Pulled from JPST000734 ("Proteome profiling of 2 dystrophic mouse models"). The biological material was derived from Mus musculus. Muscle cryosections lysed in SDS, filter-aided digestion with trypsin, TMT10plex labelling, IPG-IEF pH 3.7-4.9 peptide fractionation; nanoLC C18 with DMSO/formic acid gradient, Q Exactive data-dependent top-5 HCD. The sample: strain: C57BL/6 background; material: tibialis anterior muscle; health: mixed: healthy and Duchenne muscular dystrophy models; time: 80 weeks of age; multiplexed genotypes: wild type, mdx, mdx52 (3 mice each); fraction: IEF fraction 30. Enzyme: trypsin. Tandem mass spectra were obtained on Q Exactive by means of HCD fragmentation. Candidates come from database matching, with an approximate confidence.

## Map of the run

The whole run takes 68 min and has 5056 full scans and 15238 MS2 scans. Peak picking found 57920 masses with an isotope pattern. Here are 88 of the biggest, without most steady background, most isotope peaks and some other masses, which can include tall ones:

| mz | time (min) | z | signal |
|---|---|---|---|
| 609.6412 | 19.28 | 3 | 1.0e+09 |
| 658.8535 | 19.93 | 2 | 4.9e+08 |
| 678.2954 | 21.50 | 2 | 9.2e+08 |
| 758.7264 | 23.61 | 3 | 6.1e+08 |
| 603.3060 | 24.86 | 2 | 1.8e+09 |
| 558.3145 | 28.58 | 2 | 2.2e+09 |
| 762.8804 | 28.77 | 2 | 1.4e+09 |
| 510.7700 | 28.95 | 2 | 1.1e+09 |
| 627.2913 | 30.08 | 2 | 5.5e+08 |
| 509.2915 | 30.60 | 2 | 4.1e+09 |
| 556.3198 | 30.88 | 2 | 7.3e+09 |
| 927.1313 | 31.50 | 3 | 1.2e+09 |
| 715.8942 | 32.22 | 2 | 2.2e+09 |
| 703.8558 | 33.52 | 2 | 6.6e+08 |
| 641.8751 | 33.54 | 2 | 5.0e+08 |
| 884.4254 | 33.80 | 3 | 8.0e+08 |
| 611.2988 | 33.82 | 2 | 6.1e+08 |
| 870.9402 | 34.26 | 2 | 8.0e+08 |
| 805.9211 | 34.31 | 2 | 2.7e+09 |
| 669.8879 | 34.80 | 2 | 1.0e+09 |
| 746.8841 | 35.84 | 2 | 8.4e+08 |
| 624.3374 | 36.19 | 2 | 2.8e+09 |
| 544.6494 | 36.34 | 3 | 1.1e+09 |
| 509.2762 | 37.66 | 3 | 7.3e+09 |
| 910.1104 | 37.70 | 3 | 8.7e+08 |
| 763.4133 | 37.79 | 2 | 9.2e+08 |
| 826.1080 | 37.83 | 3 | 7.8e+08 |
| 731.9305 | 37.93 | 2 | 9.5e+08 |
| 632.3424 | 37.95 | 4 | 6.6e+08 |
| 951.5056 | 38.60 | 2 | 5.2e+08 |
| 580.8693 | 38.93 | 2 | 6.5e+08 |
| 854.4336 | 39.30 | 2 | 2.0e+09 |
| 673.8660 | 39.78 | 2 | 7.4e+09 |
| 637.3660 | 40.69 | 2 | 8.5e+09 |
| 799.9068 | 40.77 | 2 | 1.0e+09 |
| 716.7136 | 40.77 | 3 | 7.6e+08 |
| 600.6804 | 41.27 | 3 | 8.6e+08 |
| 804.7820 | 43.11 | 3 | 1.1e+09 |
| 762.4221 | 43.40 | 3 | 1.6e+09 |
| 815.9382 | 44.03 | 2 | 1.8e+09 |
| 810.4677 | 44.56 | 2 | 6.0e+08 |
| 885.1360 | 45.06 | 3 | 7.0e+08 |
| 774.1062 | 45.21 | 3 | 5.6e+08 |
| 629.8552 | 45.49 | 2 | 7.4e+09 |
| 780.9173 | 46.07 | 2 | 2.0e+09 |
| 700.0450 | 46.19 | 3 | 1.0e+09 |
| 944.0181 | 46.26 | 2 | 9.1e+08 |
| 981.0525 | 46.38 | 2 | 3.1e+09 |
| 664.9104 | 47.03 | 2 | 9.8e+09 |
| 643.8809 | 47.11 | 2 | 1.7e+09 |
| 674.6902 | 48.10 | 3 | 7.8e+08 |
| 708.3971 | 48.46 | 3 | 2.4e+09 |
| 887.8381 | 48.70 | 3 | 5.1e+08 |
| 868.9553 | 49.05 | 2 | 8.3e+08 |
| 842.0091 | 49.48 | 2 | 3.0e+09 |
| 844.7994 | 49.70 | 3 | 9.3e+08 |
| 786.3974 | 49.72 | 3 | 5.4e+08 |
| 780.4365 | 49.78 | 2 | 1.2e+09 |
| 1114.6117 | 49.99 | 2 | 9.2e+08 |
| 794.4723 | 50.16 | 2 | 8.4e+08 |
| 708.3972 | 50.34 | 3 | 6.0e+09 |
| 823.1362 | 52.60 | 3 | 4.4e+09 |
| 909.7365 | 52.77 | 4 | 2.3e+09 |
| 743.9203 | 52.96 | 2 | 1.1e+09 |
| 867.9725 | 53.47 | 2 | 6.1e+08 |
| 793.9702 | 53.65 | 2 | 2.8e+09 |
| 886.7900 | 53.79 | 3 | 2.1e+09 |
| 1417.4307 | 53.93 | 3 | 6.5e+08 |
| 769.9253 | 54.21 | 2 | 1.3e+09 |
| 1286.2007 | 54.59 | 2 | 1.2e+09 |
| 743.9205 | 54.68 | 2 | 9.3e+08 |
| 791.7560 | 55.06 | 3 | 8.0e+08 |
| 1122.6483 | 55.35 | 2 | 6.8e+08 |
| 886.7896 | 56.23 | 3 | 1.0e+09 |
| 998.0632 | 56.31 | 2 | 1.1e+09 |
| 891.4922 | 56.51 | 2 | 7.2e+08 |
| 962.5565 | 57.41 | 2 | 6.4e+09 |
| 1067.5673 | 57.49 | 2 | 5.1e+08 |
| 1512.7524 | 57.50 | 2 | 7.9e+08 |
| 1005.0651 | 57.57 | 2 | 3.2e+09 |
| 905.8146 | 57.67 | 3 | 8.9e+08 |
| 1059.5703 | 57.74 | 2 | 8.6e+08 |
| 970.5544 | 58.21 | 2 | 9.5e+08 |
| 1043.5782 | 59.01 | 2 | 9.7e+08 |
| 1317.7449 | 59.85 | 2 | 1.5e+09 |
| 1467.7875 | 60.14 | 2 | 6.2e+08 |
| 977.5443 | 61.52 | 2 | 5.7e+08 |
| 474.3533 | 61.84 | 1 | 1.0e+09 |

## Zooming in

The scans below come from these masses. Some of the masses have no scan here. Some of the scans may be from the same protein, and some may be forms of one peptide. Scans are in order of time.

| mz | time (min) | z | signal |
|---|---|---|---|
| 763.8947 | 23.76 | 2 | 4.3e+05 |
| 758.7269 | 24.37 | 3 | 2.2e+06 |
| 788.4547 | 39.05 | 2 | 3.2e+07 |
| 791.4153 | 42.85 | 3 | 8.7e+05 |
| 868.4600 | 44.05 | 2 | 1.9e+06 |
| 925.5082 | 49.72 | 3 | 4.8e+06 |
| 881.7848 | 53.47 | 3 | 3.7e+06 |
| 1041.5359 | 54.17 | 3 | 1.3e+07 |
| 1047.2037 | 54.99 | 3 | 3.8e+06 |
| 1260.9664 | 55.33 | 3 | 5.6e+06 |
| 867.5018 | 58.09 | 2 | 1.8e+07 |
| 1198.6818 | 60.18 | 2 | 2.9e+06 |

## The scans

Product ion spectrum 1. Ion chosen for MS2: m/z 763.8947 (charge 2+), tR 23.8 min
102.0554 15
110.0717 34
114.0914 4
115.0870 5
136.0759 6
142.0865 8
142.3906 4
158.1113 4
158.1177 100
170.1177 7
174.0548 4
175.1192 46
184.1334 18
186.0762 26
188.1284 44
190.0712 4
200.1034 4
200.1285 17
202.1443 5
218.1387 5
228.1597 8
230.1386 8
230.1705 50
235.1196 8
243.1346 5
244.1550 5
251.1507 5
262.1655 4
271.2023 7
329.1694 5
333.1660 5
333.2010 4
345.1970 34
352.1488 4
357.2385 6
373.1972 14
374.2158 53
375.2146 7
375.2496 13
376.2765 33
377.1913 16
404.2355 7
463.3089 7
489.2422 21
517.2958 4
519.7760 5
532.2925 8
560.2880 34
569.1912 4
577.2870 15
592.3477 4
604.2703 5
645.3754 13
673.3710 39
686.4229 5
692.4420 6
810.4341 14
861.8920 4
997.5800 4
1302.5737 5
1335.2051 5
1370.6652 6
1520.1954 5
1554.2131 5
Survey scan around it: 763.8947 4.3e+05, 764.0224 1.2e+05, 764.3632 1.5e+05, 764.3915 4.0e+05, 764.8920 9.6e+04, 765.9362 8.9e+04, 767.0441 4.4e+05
Proposed peptide: [+229.1629]-DSQLHLDDAQR (99%)
Marked peaks: 175.1192 y1, 374.2158 y3, 489.2422 y4, 604.2703 y5, 345.1970 b1, 560.2880 b3, 673.3710 b4, 810.4341 b5, 519.7760 b7²⁺, 577.2870 b8²⁺, 404.2355 a2, 532.2925 a3, 645.3754 a4, 110.0717 immonium H, 230.1705 whole tag

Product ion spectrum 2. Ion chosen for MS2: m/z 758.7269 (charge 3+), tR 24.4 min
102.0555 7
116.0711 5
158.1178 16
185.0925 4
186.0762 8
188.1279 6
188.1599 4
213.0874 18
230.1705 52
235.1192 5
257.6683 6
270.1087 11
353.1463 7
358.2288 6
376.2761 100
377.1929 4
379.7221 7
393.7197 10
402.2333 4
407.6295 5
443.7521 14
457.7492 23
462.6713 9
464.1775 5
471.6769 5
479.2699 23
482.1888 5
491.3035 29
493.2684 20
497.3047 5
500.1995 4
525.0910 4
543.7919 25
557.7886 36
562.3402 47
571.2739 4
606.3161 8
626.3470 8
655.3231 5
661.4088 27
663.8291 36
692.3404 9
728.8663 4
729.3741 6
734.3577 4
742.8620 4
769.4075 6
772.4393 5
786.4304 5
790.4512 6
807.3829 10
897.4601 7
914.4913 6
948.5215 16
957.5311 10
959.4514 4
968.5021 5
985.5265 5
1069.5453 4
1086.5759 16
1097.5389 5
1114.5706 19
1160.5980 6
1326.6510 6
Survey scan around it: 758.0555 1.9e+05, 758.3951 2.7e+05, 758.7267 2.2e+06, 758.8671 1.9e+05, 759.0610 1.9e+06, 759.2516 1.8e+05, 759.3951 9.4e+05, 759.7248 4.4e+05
Proposed peptide: [+229.1629]-QREE[+14.0157]QAEPDGTEVADK[+229.1629] (80%); [+229.1629]-QRE[+14.0157]EQAEPDGTEVADK[+229.1629] (10%)
These differ only in where the modification sits.
Marked peaks, assuming the first: 376.2761 y1, 491.3035 y2, 562.3402 y3, 661.4088 y4, 790.4512 y5, 948.5215 y7, 1160.5980 y9, 358.2288 b1, 257.6683 b2²⁺, 786.4304 b4, 393.7197 b4²⁺, 914.4913 b5, 457.7492 b5²⁺, 985.5265 b6, 493.2684 b6²⁺, 1114.5706 b7, 557.7886 b7²⁺, 606.3161 b8²⁺, 1326.6510 b9, 663.8291 b9²⁺, 692.3404 b10²⁺, 742.8620 b11²⁺, 807.3829 b12²⁺, 772.4393 y5-H2O, 497.3047 b2-NH3, 626.3470 b3-NH3, 769.4075 b4-NH3, 897.4601 b5-NH3, 968.5021 b6-NH3, 1097.5389 b7-NH3, 957.5311 a6, 1086.5759 a7, 185.0925 int. PD-CO, 213.0874 int. PD, 270.1087 int. PDG, 500.1995 int. PDGTE, 102.0555 immonium E, 230.1705 whole tag

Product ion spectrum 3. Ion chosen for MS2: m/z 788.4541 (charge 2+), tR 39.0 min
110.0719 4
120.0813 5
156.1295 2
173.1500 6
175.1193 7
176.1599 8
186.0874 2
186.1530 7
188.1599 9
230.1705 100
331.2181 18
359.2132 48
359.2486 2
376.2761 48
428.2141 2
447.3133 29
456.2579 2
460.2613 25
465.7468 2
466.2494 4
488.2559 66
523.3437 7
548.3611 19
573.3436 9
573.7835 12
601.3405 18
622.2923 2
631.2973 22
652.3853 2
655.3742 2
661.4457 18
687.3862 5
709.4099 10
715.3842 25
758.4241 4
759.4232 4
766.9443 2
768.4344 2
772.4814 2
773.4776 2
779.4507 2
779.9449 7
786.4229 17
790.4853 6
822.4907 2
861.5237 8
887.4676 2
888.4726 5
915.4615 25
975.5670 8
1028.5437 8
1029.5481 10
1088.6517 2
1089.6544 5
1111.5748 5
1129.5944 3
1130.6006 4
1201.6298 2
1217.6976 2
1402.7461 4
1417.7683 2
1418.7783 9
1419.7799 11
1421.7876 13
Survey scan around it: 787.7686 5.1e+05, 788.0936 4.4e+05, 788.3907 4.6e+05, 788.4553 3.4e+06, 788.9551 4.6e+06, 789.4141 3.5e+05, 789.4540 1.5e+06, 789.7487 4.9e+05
Proposed peptide: [+229.1629]-EEINAELTAK[+229.1629] (99%)
Marked peaks: 376.2761 y1, 447.3133 y2, 548.3611 y3, 661.4457 y4, 790.4853 y5, 861.5237 y6, 975.5670 y7, 1088.6517 y8, 1217.6976 y9, 359.2132 b1, 488.2559 b2, 601.3405 b3, 715.3842 b4, 786.4229 b5, 915.4615 b6, 1028.5437 b7, 1129.5944 b8, 359.2486 y1-NH3, 772.4814 y5-H2O, 1111.5748 b8-H2O, 331.2181 a1, 460.2613 a2, 573.3436 a3, 687.3862 a4, 758.4241 a5, 887.4676 a6, 779.4507 precursor-H2O²⁺, 779.9449 precursor-NH3²⁺, 186.0874 int. NA, 428.2141 int. EINA, 230.1705 whole tag, 1029.5481 b7+i

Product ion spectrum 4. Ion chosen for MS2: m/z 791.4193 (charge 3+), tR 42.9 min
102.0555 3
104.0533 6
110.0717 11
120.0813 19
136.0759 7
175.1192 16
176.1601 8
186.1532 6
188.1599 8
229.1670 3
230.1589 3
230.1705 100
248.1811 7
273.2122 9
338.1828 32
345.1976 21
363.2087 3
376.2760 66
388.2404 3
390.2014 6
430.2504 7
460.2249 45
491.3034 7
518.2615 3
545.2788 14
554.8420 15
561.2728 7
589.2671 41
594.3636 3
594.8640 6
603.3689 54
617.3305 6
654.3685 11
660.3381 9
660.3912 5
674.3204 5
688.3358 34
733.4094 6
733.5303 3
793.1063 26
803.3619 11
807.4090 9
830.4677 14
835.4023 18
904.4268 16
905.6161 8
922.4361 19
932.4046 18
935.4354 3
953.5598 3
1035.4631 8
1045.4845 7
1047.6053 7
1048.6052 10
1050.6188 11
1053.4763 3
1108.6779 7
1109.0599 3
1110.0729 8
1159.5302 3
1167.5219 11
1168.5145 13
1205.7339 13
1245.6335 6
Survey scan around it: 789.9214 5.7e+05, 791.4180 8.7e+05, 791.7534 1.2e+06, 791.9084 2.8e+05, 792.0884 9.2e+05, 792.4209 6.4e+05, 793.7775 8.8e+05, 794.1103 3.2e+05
Proposed peptide: [+229.1629]-DDQ[+0.9840]VFSMNPPK[+229.1629]YDK[+229.1629] (99%)
Marked peaks: 376.2760 y1, 491.3034 y2, 654.3685 y3, 1108.6779 y5, 554.8420 y5²⁺, 1205.7339 y6, 603.3689 y6²⁺, 660.3912 y7²⁺, 345.1976 b1, 460.2249 b2, 589.2671 b3, 688.3358 b4, 835.4023 b5, 922.4361 b6, 1053.4763 b7, 1167.5219 b8, 594.3636 y6-H2O²⁺, 904.4268 b6-H2O, 1035.4631 b7-H2O, 561.2728 a3, 660.3381 a4, 807.4090 a5, 733.4094 int. PK[+229.1629]YD, 830.4677 int. PPK[+229.1629]YD, 104.0533 immonium M, 120.0813 immonium F, 136.0759 immonium Y, 230.1705 whole tag

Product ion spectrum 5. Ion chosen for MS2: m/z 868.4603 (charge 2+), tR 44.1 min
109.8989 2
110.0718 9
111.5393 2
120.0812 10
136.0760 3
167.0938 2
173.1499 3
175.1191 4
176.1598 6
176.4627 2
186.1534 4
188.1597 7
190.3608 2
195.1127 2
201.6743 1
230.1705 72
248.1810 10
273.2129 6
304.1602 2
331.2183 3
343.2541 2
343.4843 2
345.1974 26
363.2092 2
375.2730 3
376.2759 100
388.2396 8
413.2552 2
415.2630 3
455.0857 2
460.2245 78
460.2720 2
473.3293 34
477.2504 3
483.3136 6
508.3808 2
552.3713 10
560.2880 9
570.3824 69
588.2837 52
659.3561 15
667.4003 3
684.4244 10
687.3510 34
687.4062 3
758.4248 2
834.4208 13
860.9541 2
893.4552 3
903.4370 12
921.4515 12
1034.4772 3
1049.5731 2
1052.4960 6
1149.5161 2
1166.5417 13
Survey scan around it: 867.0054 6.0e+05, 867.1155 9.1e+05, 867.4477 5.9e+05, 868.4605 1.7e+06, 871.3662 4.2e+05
Relative to scan 4, this peptide measures about 636.33 Da lighter. The peaks in common include that scan's b1, b2 and y1.
Proposed peptide: [+229.1629]-DDQVFSMNPPK[+229.1629] (99%)
Marked peaks: 376.2759 y1, 473.3293 y2, 570.3824 y3, 684.4244 y4, 1049.5731 y7, 345.1974 b1, 460.2245 b2, 588.2837 b3, 687.3510 b4, 834.4208 b5, 921.4515 b6, 1052.4960 b7, 1166.5417 b8, 552.3713 y3-H2O, 667.4003 y4-NH3, 903.4370 b6-H2O, 1034.4772 b7-H2O, 1149.5161 b8-NH3, 560.2880 a3, 659.3561 a4, 893.4552 a6, 195.1127 int. PP, 120.0812 immonium F, 230.1705 whole tag

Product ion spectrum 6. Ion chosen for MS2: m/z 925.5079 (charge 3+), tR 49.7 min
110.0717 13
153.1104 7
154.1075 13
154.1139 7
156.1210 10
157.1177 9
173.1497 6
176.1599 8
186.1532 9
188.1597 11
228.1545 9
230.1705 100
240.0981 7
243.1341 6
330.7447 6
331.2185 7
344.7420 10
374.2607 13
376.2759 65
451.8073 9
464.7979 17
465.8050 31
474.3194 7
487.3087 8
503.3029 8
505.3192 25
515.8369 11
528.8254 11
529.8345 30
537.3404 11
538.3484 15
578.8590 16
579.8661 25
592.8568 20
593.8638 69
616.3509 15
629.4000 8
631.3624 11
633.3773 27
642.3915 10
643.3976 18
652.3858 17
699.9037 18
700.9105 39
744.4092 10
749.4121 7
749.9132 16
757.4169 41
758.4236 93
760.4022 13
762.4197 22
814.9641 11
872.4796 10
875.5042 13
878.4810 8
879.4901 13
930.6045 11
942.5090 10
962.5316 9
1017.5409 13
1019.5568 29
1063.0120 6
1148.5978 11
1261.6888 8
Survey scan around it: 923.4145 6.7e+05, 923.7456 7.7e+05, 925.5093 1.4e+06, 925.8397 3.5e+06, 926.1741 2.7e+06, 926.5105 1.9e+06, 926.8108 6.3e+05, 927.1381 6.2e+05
Proposed peptide: INVK[+229.1629]LEQQTDDLEGSLEQEK[+229.1629] (90%)
Marked peaks: 376.2759 y1, 505.3192 y2, 633.3773 y3, 762.4197 y4, 875.5042 y5, 962.5316 y6, 1019.5568 y7, 1148.5978 y8, 1261.6888 y9, 699.9037 b10²⁺, 757.4169 b11²⁺, 878.4810 b13²⁺, 487.3087 y2-H2O, 616.3509 y3-NH3, 744.4092 y4-H2O, 230.1705 whole tag

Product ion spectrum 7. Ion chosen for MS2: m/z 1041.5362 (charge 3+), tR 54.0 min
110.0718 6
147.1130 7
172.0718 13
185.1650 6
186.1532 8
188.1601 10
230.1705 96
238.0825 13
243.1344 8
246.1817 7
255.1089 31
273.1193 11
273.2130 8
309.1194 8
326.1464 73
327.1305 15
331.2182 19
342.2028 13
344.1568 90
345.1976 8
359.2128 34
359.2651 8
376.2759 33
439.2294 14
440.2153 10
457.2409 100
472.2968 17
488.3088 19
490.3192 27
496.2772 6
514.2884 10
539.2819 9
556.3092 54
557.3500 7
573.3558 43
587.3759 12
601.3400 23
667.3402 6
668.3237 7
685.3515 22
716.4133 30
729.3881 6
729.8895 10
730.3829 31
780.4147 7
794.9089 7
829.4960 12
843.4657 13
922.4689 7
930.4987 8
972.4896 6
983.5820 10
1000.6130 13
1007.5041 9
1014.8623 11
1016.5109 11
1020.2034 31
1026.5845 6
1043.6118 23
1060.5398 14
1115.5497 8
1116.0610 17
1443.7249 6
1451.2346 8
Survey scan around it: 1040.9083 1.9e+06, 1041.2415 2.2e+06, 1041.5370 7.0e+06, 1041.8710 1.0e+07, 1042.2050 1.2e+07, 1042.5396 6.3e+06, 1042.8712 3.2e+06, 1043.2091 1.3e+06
Proposed peptide: [+229.1629]-ELEEISERLEEASGATSAQIEMNK[+229.1629] (90%)
Marked peaks: 376.2759 y1, 490.3192 y2, 496.2772 y6²⁺, 359.2128 b1, 472.2968 b2, 601.3400 b3, 730.3829 b4, 843.4657 b5, 930.4987 b6, 729.3881 b10²⁺, 331.2182 a1, 230.1705 whole tag, 729.8895 b10²⁺+i

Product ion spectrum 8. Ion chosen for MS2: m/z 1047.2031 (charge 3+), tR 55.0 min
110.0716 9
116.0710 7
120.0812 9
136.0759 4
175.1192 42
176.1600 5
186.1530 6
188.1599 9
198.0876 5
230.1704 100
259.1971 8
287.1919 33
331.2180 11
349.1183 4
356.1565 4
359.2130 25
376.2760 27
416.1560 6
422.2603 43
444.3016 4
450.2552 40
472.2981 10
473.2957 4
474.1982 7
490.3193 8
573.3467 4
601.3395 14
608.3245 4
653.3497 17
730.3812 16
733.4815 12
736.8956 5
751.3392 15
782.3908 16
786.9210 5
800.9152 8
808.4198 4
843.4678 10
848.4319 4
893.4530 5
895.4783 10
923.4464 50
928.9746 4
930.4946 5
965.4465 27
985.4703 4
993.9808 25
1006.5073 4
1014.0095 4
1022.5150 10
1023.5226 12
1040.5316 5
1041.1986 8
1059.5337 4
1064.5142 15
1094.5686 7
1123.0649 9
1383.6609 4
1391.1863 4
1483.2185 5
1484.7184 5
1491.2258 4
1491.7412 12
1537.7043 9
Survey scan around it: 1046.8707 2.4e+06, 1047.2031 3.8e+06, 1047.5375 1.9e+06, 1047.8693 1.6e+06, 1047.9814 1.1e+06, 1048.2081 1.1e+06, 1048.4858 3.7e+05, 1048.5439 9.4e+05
Proposed peptide: [+229.1629]-ELEEISERLEEASGATSAQIEM[+15.9949]NK[+229.1629] isolated at M+1 (90%)
Marked peaks: 376.2760 y1, 490.3193 y2, 1040.5316 y17²⁺, 359.2130 b1, 472.2981 b2, 601.3395 b3, 730.3812 b4, 843.4678 b5, 930.4946 b6, 1059.5337 b7, 608.3245 b8²⁺, 473.2957 y2-NH3, 331.2180 a1, 444.3016 a2, 573.3467 a3, 1041.1986 precursor-NH3³⁺, 230.1704 whole tag

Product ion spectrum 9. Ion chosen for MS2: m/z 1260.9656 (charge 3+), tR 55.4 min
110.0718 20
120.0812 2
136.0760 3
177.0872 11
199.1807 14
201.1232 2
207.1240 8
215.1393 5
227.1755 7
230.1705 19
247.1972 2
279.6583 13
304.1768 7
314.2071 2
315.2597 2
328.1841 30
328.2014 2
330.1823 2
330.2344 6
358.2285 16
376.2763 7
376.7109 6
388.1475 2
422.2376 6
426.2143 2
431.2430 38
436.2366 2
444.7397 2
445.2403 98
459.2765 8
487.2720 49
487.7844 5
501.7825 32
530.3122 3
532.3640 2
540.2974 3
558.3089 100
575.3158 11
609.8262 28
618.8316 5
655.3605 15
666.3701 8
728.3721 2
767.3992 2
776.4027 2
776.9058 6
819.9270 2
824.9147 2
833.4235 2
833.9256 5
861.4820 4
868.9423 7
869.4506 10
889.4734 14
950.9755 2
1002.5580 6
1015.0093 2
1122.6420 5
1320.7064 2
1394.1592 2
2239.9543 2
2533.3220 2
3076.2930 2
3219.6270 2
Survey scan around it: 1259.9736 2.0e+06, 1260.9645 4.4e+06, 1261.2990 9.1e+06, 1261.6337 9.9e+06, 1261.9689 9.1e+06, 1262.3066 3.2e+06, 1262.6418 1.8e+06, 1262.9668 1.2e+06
Proposed peptide: [+229.1629]-QEAPPHIFSISDNAYQFM[+15.9949]LTDRENQSILITG (90%)
Marked peaks: 177.0872 y2, 358.2285 b1, 487.2720 b2, 558.3089 b3, 655.3605 b4, 889.4734 b6, 445.2403 b6²⁺, 1002.5580 b7, 501.7825 b7²⁺, 575.3158 b8²⁺, 618.8316 b9²⁺, 776.4027 b12²⁺, 833.4235 b13²⁺, 868.9423 b14²⁺, 540.2974 b3-H2O, 436.2366 b6-H2O²⁺, 609.8262 b9-H2O²⁺, 666.3701 b10-H2O²⁺, 767.3992 b12-H2O²⁺, 824.9147 b13-NH3²⁺, 330.2344 a1, 459.2765 a2, 530.3122 a3, 861.4820 a6, 199.1807 int. IL-CO, 201.1232 int. SI, 215.1393 int. LT, 227.1755 int. IL, 314.2071 int. SIL, 388.1475 int. SDNA, 110.0718 immonium H, 120.0812 immonium F, 136.0760 immonium Y, 230.1705 whole tag, 869.4506 b14²⁺+i

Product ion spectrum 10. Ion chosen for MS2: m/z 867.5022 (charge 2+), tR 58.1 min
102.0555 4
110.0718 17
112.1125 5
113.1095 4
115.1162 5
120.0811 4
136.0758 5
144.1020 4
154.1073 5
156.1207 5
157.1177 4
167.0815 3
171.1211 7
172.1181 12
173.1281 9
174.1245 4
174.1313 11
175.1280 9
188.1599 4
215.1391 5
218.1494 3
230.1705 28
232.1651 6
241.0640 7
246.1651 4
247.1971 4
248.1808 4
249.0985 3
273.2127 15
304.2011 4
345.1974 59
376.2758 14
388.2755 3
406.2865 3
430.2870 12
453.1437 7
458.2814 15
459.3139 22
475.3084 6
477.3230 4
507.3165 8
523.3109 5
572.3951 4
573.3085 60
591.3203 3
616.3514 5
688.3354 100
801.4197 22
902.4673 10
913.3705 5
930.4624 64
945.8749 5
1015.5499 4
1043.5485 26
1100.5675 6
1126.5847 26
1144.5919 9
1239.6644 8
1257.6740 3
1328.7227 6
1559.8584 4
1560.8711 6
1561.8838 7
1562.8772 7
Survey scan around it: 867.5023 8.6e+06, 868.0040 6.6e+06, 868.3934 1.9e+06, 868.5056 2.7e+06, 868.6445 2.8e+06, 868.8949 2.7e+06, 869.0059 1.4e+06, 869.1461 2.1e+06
Proposed peptide: [+229.1629]-DIDDLELTLTK[+229.1629] (99%)
Marked peaks: 376.2758 y1, 477.3230 y2, 345.1974 b1, 458.2814 b2, 573.3085 b3, 688.3354 b4, 801.4197 b5, 930.4624 b6, 1043.5485 b7, 1144.5919 b8, 1257.6740 b9, 459.3139 y2-H2O, 572.3951 y3-H2O, 1126.5847 b8-H2O, 1239.6644 b9-H2O, 430.2870 a2, 902.4673 a6, 1015.5499 a7, 215.1391 int. LT, 102.0555 immonium E, 230.1705 whole tag

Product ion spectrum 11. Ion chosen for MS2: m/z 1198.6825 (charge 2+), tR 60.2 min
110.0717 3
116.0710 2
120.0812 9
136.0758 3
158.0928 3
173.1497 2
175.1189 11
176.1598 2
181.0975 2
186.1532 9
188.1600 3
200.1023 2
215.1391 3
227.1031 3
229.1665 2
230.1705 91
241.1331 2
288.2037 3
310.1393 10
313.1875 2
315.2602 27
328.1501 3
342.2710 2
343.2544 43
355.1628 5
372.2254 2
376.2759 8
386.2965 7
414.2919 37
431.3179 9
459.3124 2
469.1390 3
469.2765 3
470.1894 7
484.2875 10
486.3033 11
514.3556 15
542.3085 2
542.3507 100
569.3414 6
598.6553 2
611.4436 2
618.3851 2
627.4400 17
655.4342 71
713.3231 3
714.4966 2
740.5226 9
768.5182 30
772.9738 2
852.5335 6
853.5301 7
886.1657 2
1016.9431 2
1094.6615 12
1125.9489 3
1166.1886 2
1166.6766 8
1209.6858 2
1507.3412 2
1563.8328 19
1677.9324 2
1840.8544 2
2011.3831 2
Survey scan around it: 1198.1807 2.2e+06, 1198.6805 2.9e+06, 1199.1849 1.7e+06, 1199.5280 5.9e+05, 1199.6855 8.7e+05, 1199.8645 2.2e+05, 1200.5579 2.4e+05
Proposed peptide: [+229.1629]-LAQLITRTQAVC[+57.0215]RGYLM[+15.9949]R isolated at M+1 (15%); [+229.1629]-LAQIITRTQAVC[+57.0215]RGYLM[+15.9949]R isolated at M+1 (15%)
I/L variants: identical fragment masses.
Marked peaks, assuming the first: 175.1189 y1, 343.2544 b1, 414.2919 b2, 542.3507 b3, 655.4342 b4, 768.5182 b5, 158.0928 y1-NH3, 852.5335 b6-NH3, 315.2602 a1, 386.2965 a2, 514.3556 a3, 627.4400 a4, 740.5226 a5, 200.1023 int. AQ, 215.1391 int. IT, 313.1875 int. AQL, 136.0758 immonium Y, 230.1705 whole tag, 853.5301 b6-NH3+i

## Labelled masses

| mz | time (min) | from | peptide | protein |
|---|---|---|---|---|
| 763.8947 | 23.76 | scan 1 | [+229.1629]-DSQLHLDDAQR | a variant or close relative of Myh4 |
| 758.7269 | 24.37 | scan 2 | [+229.1629]-QREE[+14.0157]QAEPDGTEVADK[+229.1629] (site uncertain) | Myh4 (or a close relative) |
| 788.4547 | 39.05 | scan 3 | [+229.1629]-EEINAELTAK[+229.1629] | Myh4 (or a close relative) |
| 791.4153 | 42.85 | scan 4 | [+229.1629]-DDQ[+0.9840]VFSMNPPK[+229.1629]YDK[+229.1629] | Myh4 |
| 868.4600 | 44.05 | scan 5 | [+229.1629]-DDQVFSMNPPK[+229.1629] | Myh4 |
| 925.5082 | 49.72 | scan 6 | INVK[+229.1629]LEQQTDDLEGSLEQEK[+229.1629] | a variant or close relative of Myh4 |
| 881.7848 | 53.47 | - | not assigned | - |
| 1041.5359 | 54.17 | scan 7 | [+229.1629]-ELEEISERLEEASGATSAQIEMNK[+229.1629] | a variant or close relative of Myh4 |
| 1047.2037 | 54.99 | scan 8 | [+229.1629]-ELEEISERLEEASGATSAQIEM[+15.9949]NK[+229.1629] isolated at M+1 | a variant or close relative of Myh4 |
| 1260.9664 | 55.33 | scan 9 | [+229.1629]-QEAPPHIFSISDNAYQFM[+15.9949]LTDRENQSILITG | Myh4 (or a close relative) |
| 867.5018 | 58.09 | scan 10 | [+229.1629]-DIDDLELTLTK[+229.1629] | a variant or close relative of Myh4 |
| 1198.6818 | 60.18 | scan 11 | [+229.1629]-LAQLITRTQAVC[+57.0215]RGYLM[+15.9949]R isolated at M+1 (only a guess) | Myh4 (or a close relative), if the peptide is right |

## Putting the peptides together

- Scans 1, 2, 3, 4, 5, 6, 7, 8, 9 and 10: 9 peptides of Myosin-4 (Myh4, Q5SX39) or of its close relatives. Scan 11 may belong here too.